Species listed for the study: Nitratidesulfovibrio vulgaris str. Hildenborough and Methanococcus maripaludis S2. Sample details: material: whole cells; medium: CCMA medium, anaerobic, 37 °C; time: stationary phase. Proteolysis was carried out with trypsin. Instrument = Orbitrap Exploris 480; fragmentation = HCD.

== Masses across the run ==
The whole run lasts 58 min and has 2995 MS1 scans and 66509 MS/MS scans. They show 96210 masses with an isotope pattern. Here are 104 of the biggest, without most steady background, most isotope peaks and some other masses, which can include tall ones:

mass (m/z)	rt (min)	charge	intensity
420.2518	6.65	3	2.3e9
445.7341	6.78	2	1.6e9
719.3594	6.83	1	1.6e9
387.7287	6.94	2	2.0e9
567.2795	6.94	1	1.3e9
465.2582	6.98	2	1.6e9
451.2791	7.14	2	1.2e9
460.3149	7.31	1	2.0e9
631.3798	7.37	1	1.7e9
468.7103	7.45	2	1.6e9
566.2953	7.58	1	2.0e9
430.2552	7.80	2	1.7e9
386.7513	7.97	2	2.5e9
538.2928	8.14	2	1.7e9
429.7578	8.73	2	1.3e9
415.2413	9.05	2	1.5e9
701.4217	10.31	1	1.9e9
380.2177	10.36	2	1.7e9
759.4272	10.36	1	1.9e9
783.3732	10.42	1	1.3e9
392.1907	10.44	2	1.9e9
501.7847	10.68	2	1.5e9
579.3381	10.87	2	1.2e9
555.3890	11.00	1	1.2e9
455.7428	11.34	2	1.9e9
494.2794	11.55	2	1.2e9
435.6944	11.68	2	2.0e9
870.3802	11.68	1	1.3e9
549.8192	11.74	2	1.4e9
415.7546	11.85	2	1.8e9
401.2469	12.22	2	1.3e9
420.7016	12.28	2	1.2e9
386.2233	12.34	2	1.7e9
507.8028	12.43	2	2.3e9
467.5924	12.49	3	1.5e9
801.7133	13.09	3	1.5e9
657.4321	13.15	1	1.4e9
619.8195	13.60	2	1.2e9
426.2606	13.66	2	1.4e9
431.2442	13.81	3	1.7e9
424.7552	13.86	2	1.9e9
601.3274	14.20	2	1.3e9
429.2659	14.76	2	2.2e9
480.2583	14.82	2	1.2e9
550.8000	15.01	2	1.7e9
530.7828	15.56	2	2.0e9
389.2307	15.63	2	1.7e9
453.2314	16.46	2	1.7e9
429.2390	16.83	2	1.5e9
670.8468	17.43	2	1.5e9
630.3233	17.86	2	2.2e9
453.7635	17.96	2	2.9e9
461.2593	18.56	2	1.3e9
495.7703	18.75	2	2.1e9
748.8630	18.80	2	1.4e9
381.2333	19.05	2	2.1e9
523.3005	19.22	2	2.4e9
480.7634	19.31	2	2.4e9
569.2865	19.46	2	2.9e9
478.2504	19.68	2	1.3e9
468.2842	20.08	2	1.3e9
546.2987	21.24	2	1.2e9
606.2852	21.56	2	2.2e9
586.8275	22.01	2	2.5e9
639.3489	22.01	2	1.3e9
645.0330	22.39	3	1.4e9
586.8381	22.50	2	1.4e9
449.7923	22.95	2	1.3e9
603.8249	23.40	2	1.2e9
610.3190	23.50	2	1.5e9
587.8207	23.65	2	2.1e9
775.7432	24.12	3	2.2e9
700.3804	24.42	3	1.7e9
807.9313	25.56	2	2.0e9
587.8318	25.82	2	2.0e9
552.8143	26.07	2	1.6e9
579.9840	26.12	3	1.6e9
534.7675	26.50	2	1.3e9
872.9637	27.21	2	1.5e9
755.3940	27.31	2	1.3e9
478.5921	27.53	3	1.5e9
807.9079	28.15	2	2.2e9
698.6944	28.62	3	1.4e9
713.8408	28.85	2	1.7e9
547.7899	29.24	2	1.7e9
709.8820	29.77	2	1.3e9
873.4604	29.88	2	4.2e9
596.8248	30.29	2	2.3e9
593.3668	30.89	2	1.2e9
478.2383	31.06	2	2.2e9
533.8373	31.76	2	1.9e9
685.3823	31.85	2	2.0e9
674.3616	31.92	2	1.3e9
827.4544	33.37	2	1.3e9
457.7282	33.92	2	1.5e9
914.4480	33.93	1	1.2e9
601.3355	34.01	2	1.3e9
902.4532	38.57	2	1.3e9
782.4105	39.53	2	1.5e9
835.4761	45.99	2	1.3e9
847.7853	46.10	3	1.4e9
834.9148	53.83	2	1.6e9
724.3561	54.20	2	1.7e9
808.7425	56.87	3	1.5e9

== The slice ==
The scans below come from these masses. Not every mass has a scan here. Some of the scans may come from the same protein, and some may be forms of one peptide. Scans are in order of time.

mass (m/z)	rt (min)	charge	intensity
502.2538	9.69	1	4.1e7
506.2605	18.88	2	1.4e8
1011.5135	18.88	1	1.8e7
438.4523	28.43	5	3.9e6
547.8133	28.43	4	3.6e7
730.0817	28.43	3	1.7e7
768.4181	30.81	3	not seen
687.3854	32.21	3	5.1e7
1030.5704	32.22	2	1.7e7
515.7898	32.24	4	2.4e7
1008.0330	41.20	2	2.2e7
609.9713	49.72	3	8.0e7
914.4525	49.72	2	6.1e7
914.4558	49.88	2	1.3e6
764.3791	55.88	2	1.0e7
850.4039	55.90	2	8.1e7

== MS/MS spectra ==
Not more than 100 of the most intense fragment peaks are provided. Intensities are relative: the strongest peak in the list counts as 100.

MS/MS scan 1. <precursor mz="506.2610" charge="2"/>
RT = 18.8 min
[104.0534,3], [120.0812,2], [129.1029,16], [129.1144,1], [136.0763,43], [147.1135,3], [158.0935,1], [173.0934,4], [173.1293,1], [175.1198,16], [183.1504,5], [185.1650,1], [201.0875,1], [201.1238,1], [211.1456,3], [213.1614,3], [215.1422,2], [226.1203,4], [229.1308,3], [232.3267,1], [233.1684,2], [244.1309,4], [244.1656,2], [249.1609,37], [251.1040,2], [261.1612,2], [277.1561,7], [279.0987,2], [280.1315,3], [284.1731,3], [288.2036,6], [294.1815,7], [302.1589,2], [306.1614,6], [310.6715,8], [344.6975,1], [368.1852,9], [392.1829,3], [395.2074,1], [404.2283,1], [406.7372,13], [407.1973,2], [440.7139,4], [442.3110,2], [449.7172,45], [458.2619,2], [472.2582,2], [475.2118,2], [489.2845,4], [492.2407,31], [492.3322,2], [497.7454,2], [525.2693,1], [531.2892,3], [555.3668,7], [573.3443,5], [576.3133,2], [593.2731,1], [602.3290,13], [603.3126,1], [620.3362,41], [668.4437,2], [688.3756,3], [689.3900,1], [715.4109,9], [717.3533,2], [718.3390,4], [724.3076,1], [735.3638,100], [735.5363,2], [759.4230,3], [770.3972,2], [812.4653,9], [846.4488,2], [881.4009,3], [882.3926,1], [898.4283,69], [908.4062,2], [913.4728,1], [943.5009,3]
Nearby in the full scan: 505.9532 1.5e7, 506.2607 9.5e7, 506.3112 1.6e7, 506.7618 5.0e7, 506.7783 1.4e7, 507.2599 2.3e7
Peaks accounted for:
y5: 735.3638
y6: 898.4283
y6²⁺: 449.7172
Imm-Y: 136.0763
y4: 620.3362
a2: 249.1609
y3: 492.2407
y1: 175.1198
y5²⁺: 368.1852
y4²⁺: 310.6715
b2: 277.1561
y2: 306.1614
y5-NH3: 718.3390
int(DK): 244.1309
y6-H2O²⁺: 440.7139
y6-NH3: 881.4009
Imm-M: 104.0534
b3: 392.1829
int(YD): 279.0987
y4-NH3²⁺: 302.1589
int(YDK): 407.1973
int(YD-CO): 251.1040
y5-H2O: 717.3533
parent-NH3²⁺: 497.7454
y3-NH3: 475.2118
y4-NH3: 603.3126
Imm-R: 129.1144
y1-NH3: 158.0935
int(YDKW): 593.2731
Suggested sequence: IYDKWMR [0.99]
Likely also present: EAPLAQDLR/2 at m/z 506.78, with b2 201.0875, y2 288.2036, y4 531.2892, y5 602.3290, y6 715.4109, y7 812.4653

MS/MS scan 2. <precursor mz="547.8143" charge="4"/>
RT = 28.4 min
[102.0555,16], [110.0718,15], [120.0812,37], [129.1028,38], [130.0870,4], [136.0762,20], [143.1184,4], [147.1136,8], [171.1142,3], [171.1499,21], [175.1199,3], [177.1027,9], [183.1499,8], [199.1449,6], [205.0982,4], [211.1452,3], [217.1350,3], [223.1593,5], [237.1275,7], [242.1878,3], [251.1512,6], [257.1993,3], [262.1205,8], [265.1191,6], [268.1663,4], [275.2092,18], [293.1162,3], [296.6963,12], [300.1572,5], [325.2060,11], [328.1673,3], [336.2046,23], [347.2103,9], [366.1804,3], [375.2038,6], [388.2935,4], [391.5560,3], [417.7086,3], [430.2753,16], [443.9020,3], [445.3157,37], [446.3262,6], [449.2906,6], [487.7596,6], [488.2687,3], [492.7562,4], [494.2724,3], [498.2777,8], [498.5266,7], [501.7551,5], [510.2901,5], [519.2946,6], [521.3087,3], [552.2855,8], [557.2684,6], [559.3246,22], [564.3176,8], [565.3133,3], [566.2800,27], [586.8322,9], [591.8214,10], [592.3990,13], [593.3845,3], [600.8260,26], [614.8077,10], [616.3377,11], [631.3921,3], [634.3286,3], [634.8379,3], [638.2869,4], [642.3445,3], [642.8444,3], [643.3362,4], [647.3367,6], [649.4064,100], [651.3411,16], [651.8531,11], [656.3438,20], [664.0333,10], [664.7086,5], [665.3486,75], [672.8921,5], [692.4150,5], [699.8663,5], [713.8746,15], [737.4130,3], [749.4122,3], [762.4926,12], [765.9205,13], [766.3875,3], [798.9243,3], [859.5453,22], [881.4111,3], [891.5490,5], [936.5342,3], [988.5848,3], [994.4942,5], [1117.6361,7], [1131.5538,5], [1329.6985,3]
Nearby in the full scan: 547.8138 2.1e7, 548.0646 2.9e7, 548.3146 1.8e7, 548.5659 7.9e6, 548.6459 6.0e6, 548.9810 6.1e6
Peaks accounted for:
y6: 649.4064
b11²⁺: 665.3486
y1-H2O: 129.1028
y4: 445.3157
Imm-F: 120.0812
b10²⁺: 600.8260
b3: 336.2046
y8: 859.5453
a2: 171.1499
b11-H2O²⁺: 656.3438
Imm-Y: 136.0762
y2: 275.2092
y8²⁺: 430.2753
Imm-E: 102.0555
b12²⁺: 713.8746
Imm-H: 110.0718
y7: 762.4926
y5²⁺: 296.6963
y6²⁺: 325.2060
b10-H2O²⁺: 591.8214
y17³⁺: 664.0333
int(GF-CO): 177.1027
int(GFG): 262.1205
y1: 147.1136
int(PL-CO): 183.1499
b5: 564.3176
y17⁴⁺: 498.2777
y17⁴⁺ iso1: 498.5266
b4: 449.2906
int(HL): 251.1512
int(TY): 265.1191
b9²⁺: 519.2946
b2: 199.1449
int(LGFG): 375.2038
b9-H2O²⁺: 510.2901
y4²⁺: 223.1593
b6: 692.4150
y1-NH3: 130.0870
int(PFTYE): 638.2869
y3: 388.2935
int(GF): 205.0982
int(PLG): 268.1663
int(LG-CO): 143.1184
int(HLD): 366.1804
int(LG): 171.1142
b11³⁺: 443.9020
y9: 988.5848
int(IK): 242.1878
int(HLDK): 494.2724
b14²⁺: 798.9243
y2-H2O: 257.1993
int(YE): 293.1162
b8: 936.5342
int(PL): 211.1452
b11: 1329.6985
Suggested sequence: VVHLDKPFTYEPLGFGIKK [0.99]

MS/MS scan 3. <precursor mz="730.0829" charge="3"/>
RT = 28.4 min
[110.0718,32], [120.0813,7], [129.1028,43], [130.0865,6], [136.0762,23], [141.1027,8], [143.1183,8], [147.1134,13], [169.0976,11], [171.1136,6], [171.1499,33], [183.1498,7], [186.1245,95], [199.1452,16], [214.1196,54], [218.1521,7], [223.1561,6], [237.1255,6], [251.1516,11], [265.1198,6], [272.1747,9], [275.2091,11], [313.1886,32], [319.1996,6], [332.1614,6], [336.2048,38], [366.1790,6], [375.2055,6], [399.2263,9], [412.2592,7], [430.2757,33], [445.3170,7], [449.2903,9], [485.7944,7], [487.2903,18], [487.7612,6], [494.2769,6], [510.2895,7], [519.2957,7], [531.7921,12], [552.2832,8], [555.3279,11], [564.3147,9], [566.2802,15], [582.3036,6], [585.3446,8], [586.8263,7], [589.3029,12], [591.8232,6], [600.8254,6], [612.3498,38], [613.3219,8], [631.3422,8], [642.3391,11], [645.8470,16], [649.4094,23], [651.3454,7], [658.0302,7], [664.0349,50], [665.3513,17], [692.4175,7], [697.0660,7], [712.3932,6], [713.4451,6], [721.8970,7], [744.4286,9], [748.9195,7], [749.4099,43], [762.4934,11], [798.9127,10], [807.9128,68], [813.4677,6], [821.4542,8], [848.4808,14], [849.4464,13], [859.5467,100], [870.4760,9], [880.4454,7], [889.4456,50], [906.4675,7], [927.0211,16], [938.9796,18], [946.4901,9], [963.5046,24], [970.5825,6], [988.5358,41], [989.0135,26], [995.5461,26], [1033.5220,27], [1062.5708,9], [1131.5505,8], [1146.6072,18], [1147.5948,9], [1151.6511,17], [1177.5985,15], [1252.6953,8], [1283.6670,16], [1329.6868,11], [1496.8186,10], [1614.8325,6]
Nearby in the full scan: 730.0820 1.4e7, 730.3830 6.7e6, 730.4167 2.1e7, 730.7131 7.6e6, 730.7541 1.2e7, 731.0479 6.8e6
The same neutral mass as scan 2, at another charge and at about the same time. Shared peaks include that scan's y1, y2, y4, y6, y7, y8, y8²⁺ and y17³⁺.
Peaks accounted for:
y8: 859.5467
y17³⁺: 664.0349
y1-H2O: 129.1028
b3: 336.2048
y8²⁺: 430.2757
a2: 171.1499
Imm-H: 110.0718
y17²⁺: 995.5461
Imm-Y: 136.0762
y6: 649.4094
y10: 1151.6511
b11²⁺: 665.3513
b2: 199.1452
y16²⁺: 927.0211
y1: 147.1134
y7: 762.4934
y2: 275.2091
b11: 1329.6868
y13: 1496.8186
b5: 564.3147
b4: 449.2903
y15²⁺: 870.4760
int(PLGFGI): 585.3446
y11: 1252.6953
Imm-F: 120.0813
y9-H2O²⁺: 485.7944
b9²⁺: 519.2957
y4: 445.3170
b9-H2O²⁺: 510.2895
b6: 692.4175
y13²⁺: 748.9195
int(LGFG): 375.2055
b10-H2O²⁺: 591.8232
int(HLDK): 494.2769
int(HLD): 366.1790
b10²⁺: 600.8254
y1-NH3: 130.0865
y9-H2O: 970.5825
Suggested sequence: VVHLDKPFTYEPLGFGIKK [0.99]
Likely also present: NVVVYPYAHLSSDLGSPATAK/3 at m/z 730.38, with b2 214.1196, y2 218.1521, b3 313.1886, y3 319.1996, b4 412.2592, y5 487.2903, y7 631.3422, y8 744.4286, y10 946.4901, y11 1033.5220, y12 1146.6072, y13 1283.6670

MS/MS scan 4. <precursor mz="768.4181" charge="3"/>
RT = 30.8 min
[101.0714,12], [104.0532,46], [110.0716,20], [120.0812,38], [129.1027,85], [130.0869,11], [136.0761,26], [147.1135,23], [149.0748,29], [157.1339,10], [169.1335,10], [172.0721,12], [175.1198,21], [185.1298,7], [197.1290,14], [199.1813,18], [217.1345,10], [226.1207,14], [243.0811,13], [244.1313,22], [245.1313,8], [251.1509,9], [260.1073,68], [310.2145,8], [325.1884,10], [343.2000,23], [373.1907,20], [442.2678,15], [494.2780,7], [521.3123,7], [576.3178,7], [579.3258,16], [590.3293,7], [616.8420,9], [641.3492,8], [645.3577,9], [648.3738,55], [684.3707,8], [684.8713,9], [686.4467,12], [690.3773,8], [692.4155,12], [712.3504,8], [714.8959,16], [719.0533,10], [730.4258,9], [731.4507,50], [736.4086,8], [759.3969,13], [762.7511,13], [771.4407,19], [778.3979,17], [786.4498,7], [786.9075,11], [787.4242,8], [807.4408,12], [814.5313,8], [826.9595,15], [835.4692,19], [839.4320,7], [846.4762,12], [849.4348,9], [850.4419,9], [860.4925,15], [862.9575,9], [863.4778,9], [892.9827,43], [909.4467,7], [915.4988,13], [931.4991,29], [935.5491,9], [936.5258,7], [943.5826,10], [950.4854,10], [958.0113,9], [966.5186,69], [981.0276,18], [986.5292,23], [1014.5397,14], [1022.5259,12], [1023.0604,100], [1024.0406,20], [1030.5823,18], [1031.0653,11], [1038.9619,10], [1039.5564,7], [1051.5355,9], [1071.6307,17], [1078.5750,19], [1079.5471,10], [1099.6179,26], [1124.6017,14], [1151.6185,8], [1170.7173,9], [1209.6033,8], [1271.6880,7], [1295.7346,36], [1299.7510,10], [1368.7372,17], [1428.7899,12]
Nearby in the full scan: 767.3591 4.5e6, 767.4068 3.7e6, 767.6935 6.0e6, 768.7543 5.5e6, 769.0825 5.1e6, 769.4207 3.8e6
Peaks accounted for:
y1-H2O: 129.1027
y7: 731.4507
Imm-F: 120.0812
y16²⁺: 931.4991
Imm-Y: 136.0761
y1: 147.1135
b3: 343.2000
b2: 244.1313
Imm-H: 110.0716
y17²⁺: 981.0276
y18²⁺: 1030.5823
b13-NH3²⁺: 778.3979
y12: 1368.7372
b5: 579.3258
b4: 442.2678
y8: 860.4925
y10: 1124.6017
b2-H2O: 226.1207
parent-NH3³⁺: 762.7511
b6: 692.4155
b18²⁺: 1022.5259
b7: 807.4408
y1-NH3: 130.0869
b13²⁺: 786.9075
b3-H2O: 325.1884
b8: 935.5491
y12²⁺: 684.8713
y15²⁺: 862.9575
y11: 1271.6880
b10²⁺: 590.3293
y5: 521.3123
int(HLDK): 494.2780
Suggested sequence: DKVVHLDKPFTYEPLGFGIK [0.90]
Likely also present: KIPVLAEAQEVIAR/2 at m/z 768.97, with y1 175.1198, y7 786.4498, y8 915.4988, y9 986.5292, y10 1099.6179, y12 1295.7346

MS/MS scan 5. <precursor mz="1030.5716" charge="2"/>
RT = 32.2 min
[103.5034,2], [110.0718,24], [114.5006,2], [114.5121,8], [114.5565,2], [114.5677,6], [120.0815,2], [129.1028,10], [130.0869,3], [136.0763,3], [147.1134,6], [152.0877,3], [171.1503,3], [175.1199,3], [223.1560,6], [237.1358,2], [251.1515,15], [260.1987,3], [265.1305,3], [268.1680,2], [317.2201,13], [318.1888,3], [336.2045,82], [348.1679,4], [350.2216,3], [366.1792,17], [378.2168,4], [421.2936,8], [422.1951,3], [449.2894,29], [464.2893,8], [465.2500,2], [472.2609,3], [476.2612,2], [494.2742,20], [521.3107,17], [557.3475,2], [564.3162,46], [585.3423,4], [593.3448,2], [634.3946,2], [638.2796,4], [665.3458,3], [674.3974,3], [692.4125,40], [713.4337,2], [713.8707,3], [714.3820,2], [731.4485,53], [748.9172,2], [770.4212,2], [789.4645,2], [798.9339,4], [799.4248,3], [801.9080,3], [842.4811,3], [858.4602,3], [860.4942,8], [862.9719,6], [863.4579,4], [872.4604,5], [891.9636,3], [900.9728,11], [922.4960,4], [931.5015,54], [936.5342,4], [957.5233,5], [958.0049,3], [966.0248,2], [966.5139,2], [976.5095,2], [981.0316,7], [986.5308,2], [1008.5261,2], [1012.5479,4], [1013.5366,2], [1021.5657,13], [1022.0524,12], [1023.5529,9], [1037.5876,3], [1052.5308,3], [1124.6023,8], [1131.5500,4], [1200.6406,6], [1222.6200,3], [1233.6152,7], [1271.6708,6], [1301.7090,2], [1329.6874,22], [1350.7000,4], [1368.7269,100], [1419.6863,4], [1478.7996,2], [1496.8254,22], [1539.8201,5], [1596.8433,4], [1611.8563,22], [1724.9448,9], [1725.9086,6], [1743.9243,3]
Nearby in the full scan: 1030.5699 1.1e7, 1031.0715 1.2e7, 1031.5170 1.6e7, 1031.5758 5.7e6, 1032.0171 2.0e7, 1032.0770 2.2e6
Compared with scan 3, the neutral mass is about 128.10 Da lighter. The peaks in common include scan 3's b3, b4, b5, b6, b11, b11²⁺ and y1. Moved by the same mass: that scan's y4 to 317.2201 (y3 here), y6 to 521.3107 (y5 here), y7 to 634.3946 (y6 here), y8 to 731.4485 (y7 here), y10 to 1023.5529 (y9 here).
Peaks accounted for:
y12: 1368.7269
b3: 336.2045
y16²⁺: 931.5015
y7: 731.4485
b5: 564.3162
b6: 692.4125
b4: 449.2894
Imm-H: 110.0718
y14: 1611.8563
y13: 1496.8254
b11: 1329.6874
int(HLDK): 494.2742
y5: 521.3107
int(HLD): 366.1792
int(HL): 251.1515
parent-H2O²⁺: 1021.5657
y3: 317.2201
parent-NH3²⁺: 1022.0524
b16²⁺: 900.9728
y1-H2O: 129.1028
y15: 1724.9448
y9: 1023.5529
y8: 860.4942
a4: 421.2936
y4: 464.2893
y10: 1124.6023
y17²⁺: 981.0316
int(HL-CO): 223.1560
y1: 147.1134
y15²⁺: 862.9719
b15-H2O: 1725.9086
y11: 1271.6708
b10: 1200.6406
b15²⁺: 872.4604
b13: 1539.8201
b17²⁺: 957.5233
b14²⁺: 798.9339
y16-H2O²⁺: 922.4960
int(PLGFGI): 585.3423
b15-H2O²⁺: 863.4579
y12-H2O: 1350.7000
b8: 936.5342
b14: 1596.8433
b3-H2O: 318.1888
b12²⁺: 713.8707
b9: 1037.5876
int(PLGFG): 472.2609
y8-H2O: 842.4811
b15: 1743.9243
b6-H2O: 674.3974
b11²⁺: 665.3458
Imm-Y: 136.0763
y2: 260.1987
b16-H2O²⁺: 891.9636
int(VHL): 350.2216
a2: 171.1503
y1-NH3: 130.0869
int(VHLD): 465.2500
b13²⁺: 770.4212
int(PLG): 268.1680
y6: 634.3946
Imm-F: 120.0815
b7: 789.4645
int(VH): 237.1358
y13-H2O: 1478.7996
y13²⁺: 748.9172
Suggested sequence: VVHLDKPFTYEPLGFGIK [0.99]

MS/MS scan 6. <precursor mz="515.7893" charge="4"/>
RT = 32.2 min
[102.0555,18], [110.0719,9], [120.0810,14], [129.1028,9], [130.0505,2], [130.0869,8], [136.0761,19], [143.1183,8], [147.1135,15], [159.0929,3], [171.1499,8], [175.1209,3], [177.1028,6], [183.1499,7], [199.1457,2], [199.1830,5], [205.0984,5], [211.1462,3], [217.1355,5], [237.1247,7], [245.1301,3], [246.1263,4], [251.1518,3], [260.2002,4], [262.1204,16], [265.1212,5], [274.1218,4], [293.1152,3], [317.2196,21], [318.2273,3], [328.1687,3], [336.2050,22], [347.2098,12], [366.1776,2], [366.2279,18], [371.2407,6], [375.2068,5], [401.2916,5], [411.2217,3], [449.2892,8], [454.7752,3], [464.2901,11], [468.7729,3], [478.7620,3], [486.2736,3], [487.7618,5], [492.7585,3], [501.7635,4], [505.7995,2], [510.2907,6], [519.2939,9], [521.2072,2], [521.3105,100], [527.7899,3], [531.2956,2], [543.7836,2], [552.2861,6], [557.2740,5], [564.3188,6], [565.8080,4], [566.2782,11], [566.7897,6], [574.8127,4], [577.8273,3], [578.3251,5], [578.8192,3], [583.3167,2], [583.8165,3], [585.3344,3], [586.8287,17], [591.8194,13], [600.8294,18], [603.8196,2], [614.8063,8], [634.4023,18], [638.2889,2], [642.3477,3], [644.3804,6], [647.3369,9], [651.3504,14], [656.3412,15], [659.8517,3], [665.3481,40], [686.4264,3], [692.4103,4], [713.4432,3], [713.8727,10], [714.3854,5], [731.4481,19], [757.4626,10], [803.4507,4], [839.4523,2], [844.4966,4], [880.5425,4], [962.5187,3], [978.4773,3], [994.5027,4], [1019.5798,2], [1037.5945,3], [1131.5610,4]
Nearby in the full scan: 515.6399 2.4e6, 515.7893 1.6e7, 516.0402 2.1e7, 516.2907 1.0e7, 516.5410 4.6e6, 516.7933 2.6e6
Same neutral mass as scan 5, at another charge and at about the same time. Shared peaks include that scan's b12²⁺, y1, y2, y3, y4, y5, y6 and y7.
Peaks accounted for:
y5: 521.3105
b11²⁺: 665.3481
b3: 336.2050
y3: 317.2196
y7: 731.4481
Imm-Y: 136.0761
y7²⁺: 366.2279
b10²⁺: 600.8294
y6: 634.4023
Imm-E: 102.0555
int(GFG): 262.1204
y1: 147.1135
b11-H2O²⁺: 656.3412
Imm-F: 120.0810
b10-H2O²⁺: 591.8194
y4: 464.2901
b12²⁺: 713.8727
b9²⁺: 519.2939
y1-H2O: 129.1028
Imm-H: 110.0719
a2: 171.1499
y1-NH3: 130.0869
b4: 449.2892
int(TY-CO): 237.1247
int(PL-CO): 183.1499
int(GF-CO): 177.1028
b9-H2O²⁺: 510.2907
b5: 564.3188
int(GF): 205.0984
int(LGFG): 375.2068
int(PF-CO): 217.1355
int(TY): 265.1212
b6: 692.4103
y2: 260.2002
int(PF): 245.1301
b9: 1037.5945
int(HL): 251.1518
b8²⁺: 468.7729
int(YE): 293.1152
int(PL): 211.1462
b2: 199.1457
int(PFTYE): 638.2889
int(HLD): 366.1776
b9-H2O: 1019.5798
Suggested sequence: VVHLDKPFTYEPLGFGIK [0.99]

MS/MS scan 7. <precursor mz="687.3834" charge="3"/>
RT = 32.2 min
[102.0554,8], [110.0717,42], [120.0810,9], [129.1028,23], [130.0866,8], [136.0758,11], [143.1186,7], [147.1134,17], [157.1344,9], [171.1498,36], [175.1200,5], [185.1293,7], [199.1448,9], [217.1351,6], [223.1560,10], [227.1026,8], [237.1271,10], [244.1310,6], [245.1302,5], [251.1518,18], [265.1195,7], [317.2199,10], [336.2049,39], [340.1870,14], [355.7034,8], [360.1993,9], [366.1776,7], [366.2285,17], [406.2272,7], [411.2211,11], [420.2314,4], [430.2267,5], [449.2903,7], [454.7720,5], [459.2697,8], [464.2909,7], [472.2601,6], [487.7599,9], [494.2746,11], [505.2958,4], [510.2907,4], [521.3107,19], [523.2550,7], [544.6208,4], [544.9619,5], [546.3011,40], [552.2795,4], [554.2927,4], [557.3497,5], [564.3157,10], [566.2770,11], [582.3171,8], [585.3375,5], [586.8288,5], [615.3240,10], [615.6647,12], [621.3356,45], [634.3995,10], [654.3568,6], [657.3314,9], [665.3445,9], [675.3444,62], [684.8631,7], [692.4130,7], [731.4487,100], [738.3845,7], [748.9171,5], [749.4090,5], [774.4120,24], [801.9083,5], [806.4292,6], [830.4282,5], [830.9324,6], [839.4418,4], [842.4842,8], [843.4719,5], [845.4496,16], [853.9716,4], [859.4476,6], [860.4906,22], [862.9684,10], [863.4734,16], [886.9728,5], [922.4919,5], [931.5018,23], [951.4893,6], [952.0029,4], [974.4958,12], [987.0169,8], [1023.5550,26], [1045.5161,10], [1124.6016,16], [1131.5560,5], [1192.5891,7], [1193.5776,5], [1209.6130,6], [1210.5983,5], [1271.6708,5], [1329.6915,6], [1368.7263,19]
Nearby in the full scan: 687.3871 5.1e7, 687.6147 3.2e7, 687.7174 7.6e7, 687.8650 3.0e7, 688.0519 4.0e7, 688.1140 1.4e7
Same neutral mass as scan 5, in a different charge state and at about the same time. Shared peaks include scan 5's y8, y9, y10, y11, y12, y13²⁺, y15²⁺ and y16²⁺.
Peaks accounted for:
y7: 731.4487
y16³⁺: 621.3356
Imm-H: 110.0717
b5-H2O: 546.3011
b3: 336.2049
a2: 171.1498
y9: 1023.5550
y1-H2O: 129.1028
y16²⁺: 931.5018
y8: 860.4906
y5: 521.3107
y12: 1368.7263
int(HL): 251.1518
y1: 147.1134
y7²⁺: 366.2285
y10: 1124.6016
y15²⁺ iso1: 863.4734
int(EPL): 340.1870
Imm-Y: 136.0758
int(HLDK): 494.2746
y3: 317.2199
b5: 564.3157
y6: 634.3995
int(HL-CO): 223.1560
y15²⁺: 862.9684
b11²⁺: 665.3445
Imm-F: 120.0810
b2: 199.1448
Imm-E: 102.0554
y8-H2O: 842.4842
int(EP): 227.1026
y1-NH3: 130.0866
y12²⁺: 684.8631
b4: 449.2903
y4: 464.2909
b6: 692.4130
int(HLD): 366.1776
int(TY): 265.1195
y14²⁺: 806.4292
int(PF-CO): 217.1351
int(DK): 244.1310
y17³⁺: 654.3568
int(PLGFG): 472.2601
b11: 1329.6915
y13²⁺: 748.9171
y16-H2O²⁺: 922.4919
y11: 1271.6708
y8-NH3: 843.4719
int(PF): 245.1302
b9-H2O²⁺: 510.2907
y10-NH3²⁺: 554.2927
y15-H2O²⁺: 853.9716
Suggested sequence: VVHLDKPFTYEPLGFGIK [0.99]
Likely also present: ALIHTAHDADFKPELLEAVESVNAR/4 at m/z 687.36, with y1 175.1200, b2 185.1293, y3 360.1993, y4 459.2697, y6 675.3444, y7 774.4120, y8 845.4496, b8 859.4476, y9 974.4958, b10 1045.5161

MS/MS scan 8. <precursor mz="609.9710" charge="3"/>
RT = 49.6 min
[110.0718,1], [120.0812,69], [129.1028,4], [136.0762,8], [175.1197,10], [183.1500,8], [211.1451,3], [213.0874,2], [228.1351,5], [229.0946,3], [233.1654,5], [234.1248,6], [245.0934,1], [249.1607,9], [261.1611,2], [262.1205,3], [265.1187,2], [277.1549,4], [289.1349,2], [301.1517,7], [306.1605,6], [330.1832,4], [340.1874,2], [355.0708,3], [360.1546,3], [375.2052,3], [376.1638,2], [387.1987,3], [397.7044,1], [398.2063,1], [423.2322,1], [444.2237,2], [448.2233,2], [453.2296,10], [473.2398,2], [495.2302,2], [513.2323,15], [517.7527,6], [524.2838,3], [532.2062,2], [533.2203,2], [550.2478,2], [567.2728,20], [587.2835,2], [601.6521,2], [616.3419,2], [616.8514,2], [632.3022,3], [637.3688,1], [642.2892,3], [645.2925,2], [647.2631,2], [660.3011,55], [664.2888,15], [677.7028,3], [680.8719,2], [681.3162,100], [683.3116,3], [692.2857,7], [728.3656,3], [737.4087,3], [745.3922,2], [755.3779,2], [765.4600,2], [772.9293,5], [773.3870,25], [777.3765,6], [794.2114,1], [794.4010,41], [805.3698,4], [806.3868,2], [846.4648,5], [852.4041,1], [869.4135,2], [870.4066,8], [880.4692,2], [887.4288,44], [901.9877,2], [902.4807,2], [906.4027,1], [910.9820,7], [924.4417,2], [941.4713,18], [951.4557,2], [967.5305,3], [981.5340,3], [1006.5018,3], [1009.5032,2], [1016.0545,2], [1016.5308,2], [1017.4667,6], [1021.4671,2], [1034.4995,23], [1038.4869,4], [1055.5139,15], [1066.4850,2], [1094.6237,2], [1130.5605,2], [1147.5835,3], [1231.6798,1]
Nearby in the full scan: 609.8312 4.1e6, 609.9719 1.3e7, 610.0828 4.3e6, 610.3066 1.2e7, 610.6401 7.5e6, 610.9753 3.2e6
Peaks accounted for:
y5: 681.3162
Imm-F: 120.0812
b6: 660.3011
b8: 887.4288
y6: 794.4010
b7: 773.3870
b9: 1034.4995
y4: 567.2728
y7: 941.4713
b5: 513.2323
y5-NH3: 664.2888
y8: 1055.5139
y3: 453.2296
y1: 175.1197
b8-NH3: 870.4066
b3: 301.1517
b9²⁺: 517.7527
y2: 306.1605
y6-NH3: 777.3765
int(NF-CO): 234.1248
b9-NH3: 1017.4667
int(LN): 228.1351
int(FL-CO): 233.1654
y8-NH3: 1038.4869
int(NF): 262.1205
b7²⁺: 387.1987
a9: 1006.5018
int(PDF): 360.1546
b6-H2O: 642.2892
int(FLN): 375.2052
a6: 632.3022
int(NN): 229.0946
b10: 1147.5835
int(PDFLN): 587.2835
int(NNF): 376.1638
y7-NH3: 924.4417
int(DP): 213.0874
y4-NH3: 550.2478
a7: 745.3922
b8-H2O: 869.4135
int(FL): 261.1611
y2-NH3: 289.1349
int(PDFL): 473.2398
b10-NH3: 1130.5605
b7-H2O: 755.3779
b4: 398.2063
y6²⁺: 397.7044
Suggested sequence: KGDPDFLNFLNNFMR [0.99]
Likely also present: LYEPIEFALEHLTDKLTFTR/4 at m/z 609.83, with b2 277.1549, y4 524.2838, y5 637.3688, y6 765.4600, y8 981.5340, y9 1094.6237, y10 1231.6798

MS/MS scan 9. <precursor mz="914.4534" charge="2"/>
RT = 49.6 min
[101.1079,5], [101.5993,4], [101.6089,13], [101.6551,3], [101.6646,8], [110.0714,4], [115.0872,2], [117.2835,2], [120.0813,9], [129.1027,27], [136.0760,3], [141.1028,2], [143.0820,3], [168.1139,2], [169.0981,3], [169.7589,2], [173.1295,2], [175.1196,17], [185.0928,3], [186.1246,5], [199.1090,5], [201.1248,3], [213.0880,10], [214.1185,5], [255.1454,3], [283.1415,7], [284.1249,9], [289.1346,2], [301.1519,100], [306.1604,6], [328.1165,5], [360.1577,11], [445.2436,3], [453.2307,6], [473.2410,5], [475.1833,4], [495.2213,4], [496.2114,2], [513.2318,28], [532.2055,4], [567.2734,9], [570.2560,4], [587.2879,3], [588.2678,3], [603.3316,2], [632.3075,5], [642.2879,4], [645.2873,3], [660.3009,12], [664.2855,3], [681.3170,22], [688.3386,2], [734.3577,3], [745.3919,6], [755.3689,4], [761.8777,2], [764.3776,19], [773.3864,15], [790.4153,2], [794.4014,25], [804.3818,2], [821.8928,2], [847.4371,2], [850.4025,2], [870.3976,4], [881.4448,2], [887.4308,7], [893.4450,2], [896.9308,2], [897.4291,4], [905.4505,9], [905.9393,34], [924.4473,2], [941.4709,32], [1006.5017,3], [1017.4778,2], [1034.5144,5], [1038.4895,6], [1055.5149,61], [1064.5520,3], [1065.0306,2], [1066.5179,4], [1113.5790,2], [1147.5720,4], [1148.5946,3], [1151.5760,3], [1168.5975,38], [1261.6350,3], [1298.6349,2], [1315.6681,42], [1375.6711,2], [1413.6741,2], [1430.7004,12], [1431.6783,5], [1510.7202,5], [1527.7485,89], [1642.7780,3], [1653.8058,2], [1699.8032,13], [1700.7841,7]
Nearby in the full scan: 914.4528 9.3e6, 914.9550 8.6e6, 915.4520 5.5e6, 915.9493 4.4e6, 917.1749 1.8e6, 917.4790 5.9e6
The same neutral mass as scan 8, in a different charge state and at about the same time. The peaks in common include that scan's y1, y2, y3, y4, y5, y6, y7 and y8.
Peaks accounted for:
b3: 301.1519
y12: 1527.7485
y8: 1055.5149
y10: 1315.6681
y9: 1168.5975
parent-NH3²⁺: 905.9393
y7: 941.4709
b5: 513.2318
y6: 794.4014
y5: 681.3170
y12²⁺: 764.3776
y1: 175.1196
b7: 773.3864
y14: 1699.8032
b6: 660.3009
y11: 1430.7004
int(PDF): 360.1577
int(DP): 213.0880
y4: 567.2734
Imm-F: 120.0813
parent-H2O²⁺: 905.4505
b3-NH3: 284.1249
b8: 887.4308
b3-H2O: 283.1415
y3: 453.2307
a7: 745.3919
y2: 306.1604
y8-NH3: 1038.4895
a6: 632.3075
b2: 186.1246
int(DPD): 328.1165
y12-NH3: 1510.7202
a1: 101.1079
int(PDFL): 473.2410
b7-H2O: 755.3689
b8-NH3: 870.3976
b5-H2O: 495.2213
int(DPDF): 475.1833
b6-H2O: 642.2879
b2-NH3: 169.0981
int(PDFLNF): 734.3577
y13: 1642.7780
y5-NH3: 664.2855
int(DP-CO): 185.0928
int(PDFLN): 587.2879
b11: 1261.6350
y9-NH3: 1151.5760
y14²⁺: 850.4025
y7-NH3: 924.4473
b5-NH3: 496.2114
y2-NH3: 289.1346
b9-NH3: 1017.4778
b13²⁺: 761.8777
y11-NH3: 1413.6741
b12: 1375.6711
b12²⁺: 688.3386
b2-H2O: 168.1139
y10-NH3: 1298.6349
y13²⁺: 821.8928
Suggested sequence: KGDPDFLNFLNNFMR [0.99]

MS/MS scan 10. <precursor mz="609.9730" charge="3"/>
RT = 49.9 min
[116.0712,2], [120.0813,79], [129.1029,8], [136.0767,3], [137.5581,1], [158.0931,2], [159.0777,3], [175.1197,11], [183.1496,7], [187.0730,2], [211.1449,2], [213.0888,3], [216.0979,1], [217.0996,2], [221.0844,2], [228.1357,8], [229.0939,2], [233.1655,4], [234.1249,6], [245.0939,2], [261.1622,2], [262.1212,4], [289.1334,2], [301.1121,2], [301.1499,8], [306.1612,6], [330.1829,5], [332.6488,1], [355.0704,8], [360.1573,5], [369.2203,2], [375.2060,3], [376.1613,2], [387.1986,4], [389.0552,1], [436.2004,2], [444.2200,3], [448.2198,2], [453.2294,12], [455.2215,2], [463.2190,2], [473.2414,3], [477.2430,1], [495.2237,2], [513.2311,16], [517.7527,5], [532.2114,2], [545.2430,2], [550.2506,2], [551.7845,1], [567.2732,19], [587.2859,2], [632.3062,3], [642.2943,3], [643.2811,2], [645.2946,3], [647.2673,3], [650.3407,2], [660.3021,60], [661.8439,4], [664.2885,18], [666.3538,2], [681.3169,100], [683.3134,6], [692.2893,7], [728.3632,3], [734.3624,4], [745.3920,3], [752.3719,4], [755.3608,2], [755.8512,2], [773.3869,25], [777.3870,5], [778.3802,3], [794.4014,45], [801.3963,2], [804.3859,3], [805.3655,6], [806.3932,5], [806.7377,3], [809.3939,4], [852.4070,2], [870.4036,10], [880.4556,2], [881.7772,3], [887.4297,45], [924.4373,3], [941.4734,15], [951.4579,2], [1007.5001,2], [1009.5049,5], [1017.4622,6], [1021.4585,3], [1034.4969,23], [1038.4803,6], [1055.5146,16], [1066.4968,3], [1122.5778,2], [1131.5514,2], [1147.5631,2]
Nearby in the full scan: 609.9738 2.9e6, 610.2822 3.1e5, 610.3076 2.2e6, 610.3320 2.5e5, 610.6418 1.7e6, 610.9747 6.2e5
Same neutral mass as scan 9, at another charge and at about the same time. The peaks in common include scan 9's y1, y2, y3, y4, y5, y6, y7 and y8.
Peaks accounted for:
y5: 681.3169
Imm-F: 120.0813
b6: 660.3021
b8: 887.4297
y6: 794.4014
b7: 773.3869
b9: 1034.4969
y4: 567.2732
y5-NH3: 664.2885
y8: 1055.5146
b5: 513.2311
y7: 941.4734
y3: 453.2294
y1: 175.1197
b8-NH3: 870.4036
b3: 301.1499
int(LN): 228.1357
y2: 306.1612
y8-NH3: 1038.4803
int(NF-CO): 234.1249
b9²⁺: 517.7527
int(PDF): 360.1573
int(FL-CO): 233.1655
int(NF): 262.1212
b7²⁺: 387.1986
b8²⁺: 444.2200
a6: 632.3062
a7: 745.3920
int(DP): 213.0888
int(FLN): 375.2060
b6-H2O: 642.2943
int(PDFL): 473.2414
y7-NH3: 924.4373
int(NN): 229.0939
int(PDFLN): 587.2859
int(FL): 261.1622
int(NNF): 376.1613
y1-NH3: 158.0931
b5-H2O: 495.2237
y2-NH3: 289.1334
y4-NH3: 550.2506
b6-NH3: 643.2811
y3-NH3: 436.2004
y5-NH3²⁺: 332.6488
Suggested sequence: KGDPDFLNFLNNFMR [0.99]

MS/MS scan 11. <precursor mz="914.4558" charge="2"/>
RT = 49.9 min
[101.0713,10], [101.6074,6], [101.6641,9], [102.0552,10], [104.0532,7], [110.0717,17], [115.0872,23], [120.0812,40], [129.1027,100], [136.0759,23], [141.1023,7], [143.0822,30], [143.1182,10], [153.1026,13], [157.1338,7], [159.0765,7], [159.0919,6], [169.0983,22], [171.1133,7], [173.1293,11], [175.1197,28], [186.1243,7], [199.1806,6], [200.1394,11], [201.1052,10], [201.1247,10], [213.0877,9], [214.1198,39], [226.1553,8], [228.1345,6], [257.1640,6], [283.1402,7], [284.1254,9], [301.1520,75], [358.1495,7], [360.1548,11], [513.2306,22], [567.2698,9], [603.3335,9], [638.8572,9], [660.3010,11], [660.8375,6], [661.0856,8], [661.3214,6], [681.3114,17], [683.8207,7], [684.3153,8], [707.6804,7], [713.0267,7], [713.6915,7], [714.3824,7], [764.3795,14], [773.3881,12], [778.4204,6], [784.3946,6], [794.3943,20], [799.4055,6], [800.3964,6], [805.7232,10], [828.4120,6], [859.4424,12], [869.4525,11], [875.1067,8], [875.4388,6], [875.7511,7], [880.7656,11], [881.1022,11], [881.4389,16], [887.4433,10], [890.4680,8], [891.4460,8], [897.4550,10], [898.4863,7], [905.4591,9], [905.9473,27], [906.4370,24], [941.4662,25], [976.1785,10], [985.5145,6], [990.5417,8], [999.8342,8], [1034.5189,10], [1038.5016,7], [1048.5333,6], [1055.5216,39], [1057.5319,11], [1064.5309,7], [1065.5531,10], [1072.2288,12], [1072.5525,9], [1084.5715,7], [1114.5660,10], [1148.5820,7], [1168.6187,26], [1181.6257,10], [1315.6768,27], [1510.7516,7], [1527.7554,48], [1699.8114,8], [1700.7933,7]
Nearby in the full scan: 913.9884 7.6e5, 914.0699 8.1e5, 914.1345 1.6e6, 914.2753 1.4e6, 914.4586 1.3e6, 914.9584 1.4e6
Same neutral mass as scan 10, in a different charge state and at about the same time. Recurring here: that scan's b7, b8, y1, y4, y5, y6, y7 and y8.
Peaks accounted for:
b3: 301.1520
y12: 1527.7554
Imm-F: 120.0812
y8: 1055.5216
y1: 175.1197
parent-NH3²⁺: 905.9473
y10: 1315.6768
y7: 941.4662
b5: 513.2306
b2-NH3: 169.0983
y6: 794.3943
y5: 681.3114
y12²⁺: 764.3795
b7: 773.3881
int(PDF): 360.1548
b6: 660.3010
b8: 887.4433
y4: 567.2698
b3-NH3: 284.1254
y14: 1699.8114
b3-H2O: 283.1402
b2: 186.1243
Imm-M: 104.0532
y8-NH3: 1038.5016
Suggested sequence: KGDPDFLNFLNNFMR [0.99]

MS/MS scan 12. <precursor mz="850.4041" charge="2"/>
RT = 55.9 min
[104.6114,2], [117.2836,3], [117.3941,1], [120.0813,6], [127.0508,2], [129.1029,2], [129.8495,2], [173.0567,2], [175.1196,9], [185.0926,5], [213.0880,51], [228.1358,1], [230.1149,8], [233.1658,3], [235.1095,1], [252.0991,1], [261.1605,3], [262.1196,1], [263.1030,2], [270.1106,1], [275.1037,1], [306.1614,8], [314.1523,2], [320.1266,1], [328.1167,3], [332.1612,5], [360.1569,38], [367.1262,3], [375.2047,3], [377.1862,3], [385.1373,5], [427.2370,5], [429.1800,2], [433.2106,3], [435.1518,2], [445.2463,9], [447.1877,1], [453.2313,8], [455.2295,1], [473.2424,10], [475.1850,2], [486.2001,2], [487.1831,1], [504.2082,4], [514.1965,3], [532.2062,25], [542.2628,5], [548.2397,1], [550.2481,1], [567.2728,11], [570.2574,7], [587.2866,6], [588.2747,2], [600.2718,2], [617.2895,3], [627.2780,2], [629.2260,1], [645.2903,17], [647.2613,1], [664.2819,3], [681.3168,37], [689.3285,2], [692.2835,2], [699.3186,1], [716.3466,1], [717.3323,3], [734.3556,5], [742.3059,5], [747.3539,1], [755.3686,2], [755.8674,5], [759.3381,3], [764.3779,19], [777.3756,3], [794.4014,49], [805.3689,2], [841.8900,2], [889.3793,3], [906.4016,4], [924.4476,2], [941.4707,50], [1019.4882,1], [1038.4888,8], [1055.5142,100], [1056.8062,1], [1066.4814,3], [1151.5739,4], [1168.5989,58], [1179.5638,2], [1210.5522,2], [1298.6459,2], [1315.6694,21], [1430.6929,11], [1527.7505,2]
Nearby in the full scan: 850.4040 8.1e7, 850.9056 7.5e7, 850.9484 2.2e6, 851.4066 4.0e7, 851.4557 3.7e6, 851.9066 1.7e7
Against scan 8, this peptide measures about 128.10 Da lighter. Shared peaks include scan 8's y1, y2, y3, y4, y5, y6, y7 and y8. Shifted by that mass: that scan's b3 to 173.0567 (b2 here), b4 to 270.1106 (b3 here), b5 to 385.1373 (b4 here), b6 to 532.2062 (b5 here), b7 to 645.2903 (b6 here).
Peaks accounted for:
y8: 1055.5142
y9: 1168.5989
int(DP): 213.0880
y7: 941.4707
y6: 794.4014
int(PDF): 360.1569
y5: 681.3168
b5: 532.2062
y10: 1315.6694
y12²⁺: 764.3779
b6: 645.2903
y11: 1430.6929
y4: 567.2728
int(PDFL): 473.2424
y1: 175.1196
y8-NH3: 1038.4888
y3: 453.2313
y2: 306.1614
Imm-F: 120.0813
int(PDFLN): 587.2866
int(DP-CO): 185.0926
b4: 385.1373
int(PDFLNF): 734.3556
y12-NH3²⁺: 755.8674
b7-NH3: 742.3059
a5: 504.2082
y9-NH3: 1151.5739
b8: 906.4016
int(FL-CO): 233.1658
int(FLN): 375.2047
b4-H2O: 367.1262
b7: 759.3381
y6-NH3: 777.3756
b5-H2O: 514.1965
b8-NH3: 889.3793
int(FL): 261.1605
int(DPD): 328.1167
y12: 1527.7505
y7-NH3: 924.4476
b6-H2O: 627.2780
y12-H2O²⁺: 755.3686
int(DF): 263.1030
y10-NH3: 1298.6459
parent-NH3²⁺: 841.8900
int(DPDF): 475.1850
b2: 173.0567
int(DF-CO): 235.1095
b9: 1019.4882
y4-NH3: 550.2481
int(NF): 262.1196
int(LN): 228.1358
b3: 270.1106
b3-H2O: 252.0991
Suggested sequence: GDPDFLNFLNNFMR [0.99]

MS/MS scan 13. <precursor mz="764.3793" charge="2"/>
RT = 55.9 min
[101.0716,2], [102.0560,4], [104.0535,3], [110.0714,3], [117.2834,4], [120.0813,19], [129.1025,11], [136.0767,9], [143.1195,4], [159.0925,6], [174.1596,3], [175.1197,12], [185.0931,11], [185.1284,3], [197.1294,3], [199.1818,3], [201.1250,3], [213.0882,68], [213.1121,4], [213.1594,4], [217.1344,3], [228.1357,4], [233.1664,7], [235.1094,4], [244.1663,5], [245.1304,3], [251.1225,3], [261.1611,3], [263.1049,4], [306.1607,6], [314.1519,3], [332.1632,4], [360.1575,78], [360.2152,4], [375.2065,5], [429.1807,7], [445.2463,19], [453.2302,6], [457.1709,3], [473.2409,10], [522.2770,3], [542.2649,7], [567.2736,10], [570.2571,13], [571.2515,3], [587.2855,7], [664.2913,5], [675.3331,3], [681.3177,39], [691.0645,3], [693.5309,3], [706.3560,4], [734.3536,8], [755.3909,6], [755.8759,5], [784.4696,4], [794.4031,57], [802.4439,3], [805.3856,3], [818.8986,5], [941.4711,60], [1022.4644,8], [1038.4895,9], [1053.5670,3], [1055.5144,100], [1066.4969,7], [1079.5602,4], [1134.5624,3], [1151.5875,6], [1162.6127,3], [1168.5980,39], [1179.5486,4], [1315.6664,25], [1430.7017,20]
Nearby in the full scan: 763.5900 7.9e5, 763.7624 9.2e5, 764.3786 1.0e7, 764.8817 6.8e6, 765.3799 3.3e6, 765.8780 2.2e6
Against scan 12, this peptide measures about 172.05 Da lighter. The two peak together, so the shorter may have broken off the longer in the ion source. The peaks in common include that scan's y4, y5, y6, y7, y8, y9, y10 and y11. Moved by the same mass: scan 12's b4 to 213.0882 (b2 here), b5 to 360.1575 (b3 here), b6 to 473.2409 (b4 here), b7 to 587.2855 (b5 here), b8 to 734.3536 (b6 here).
Peaks accounted for:
y8: 1055.5144
b3: 360.1575
b2: 213.0882
y7: 941.4711
y6: 794.4031
y9: 1168.5980
y5: 681.3177
y10: 1315.6664
y11: 1430.7017
Imm-F: 120.0813
a4: 445.2463
b5-NH3: 570.2571
y1: 175.1197
a2: 185.0931
y4: 567.2736
b4: 473.2409
y8-NH3: 1038.4895
b6: 734.3536
b5: 587.2855
int(FL-CO): 233.1664
y3: 453.2302
y2: 306.1607
y5-NH3: 664.2913
int(FLN): 375.2065
int(DF): 263.1049
a6: 706.3560
a3: 332.1632
int(DF-CO): 235.1094
int(LN): 228.1357
int(FL): 261.1611
Imm-M: 104.0535
int(FLNF): 522.2770
Suggested sequence: PDFLNFLNNFMR [0.99]

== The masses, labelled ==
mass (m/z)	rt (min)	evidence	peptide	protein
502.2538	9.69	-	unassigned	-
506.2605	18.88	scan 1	IYDKWMR	Amino acid ABC transporter, periplasmic amino acid-binding protein (Q72DG3)
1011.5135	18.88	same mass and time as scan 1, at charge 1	IYDKWMR	Amino acid ABC transporter, periplasmic amino acid-binding protein (Q72DG3)
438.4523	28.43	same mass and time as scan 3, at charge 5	VVHLDKPFTYEPLGFGIKK	Amino acid ABC transporter, periplasmic amino acid-binding protein (Q72DG3)
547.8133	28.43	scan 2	VVHLDKPFTYEPLGFGIKK	Amino acid ABC transporter, periplasmic amino acid-binding protein (Q72DG3)
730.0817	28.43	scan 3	VVHLDKPFTYEPLGFGIKK	Amino acid ABC transporter, periplasmic amino acid-binding protein (Q72DG3)
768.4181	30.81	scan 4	DKVVHLDKPFTYEPLGFGIK	Amino acid ABC transporter, periplasmic amino acid-binding protein (Q72DG3)
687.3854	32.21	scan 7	VVHLDKPFTYEPLGFGIK	Amino acid ABC transporter, periplasmic amino acid-binding protein (Q72DG3)
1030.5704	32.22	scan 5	VVHLDKPFTYEPLGFGIK	Amino acid ABC transporter, periplasmic amino acid-binding protein (Q72DG3)
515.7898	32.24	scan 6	VVHLDKPFTYEPLGFGIK	Amino acid ABC transporter, periplasmic amino acid-binding protein (Q72DG3)
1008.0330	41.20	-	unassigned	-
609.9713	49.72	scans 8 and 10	KGDPDFLNFLNNFMR	Amino acid ABC transporter, periplasmic amino acid-binding protein (Q72DG3)
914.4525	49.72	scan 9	KGDPDFLNFLNNFMR	Amino acid ABC transporter, periplasmic amino acid-binding protein (Q72DG3)
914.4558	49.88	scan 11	KGDPDFLNFLNNFMR	Amino acid ABC transporter, periplasmic amino acid-binding protein (Q72DG3)
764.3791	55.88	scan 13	PDFLNFLNNFMR	Amino acid ABC transporter, periplasmic amino acid-binding protein (Q72DG3)
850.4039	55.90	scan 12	GDPDFLNFLNNFMR	Amino acid ABC transporter, periplasmic amino acid-binding protein (Q72DG3)

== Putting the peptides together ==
- Scans 1, 2, 3, 4, 5, 6, 7, 8, 9, 10, 11, 12 and 13: 7 peptides of Amino acid ABC transporter, periplasmic amino acid-binding protein (DVU_0966, Q72DG3, Nitratidesulfovibrio vulgaris). These scans cover residues 212-246 and 257-263 of its 272 residues.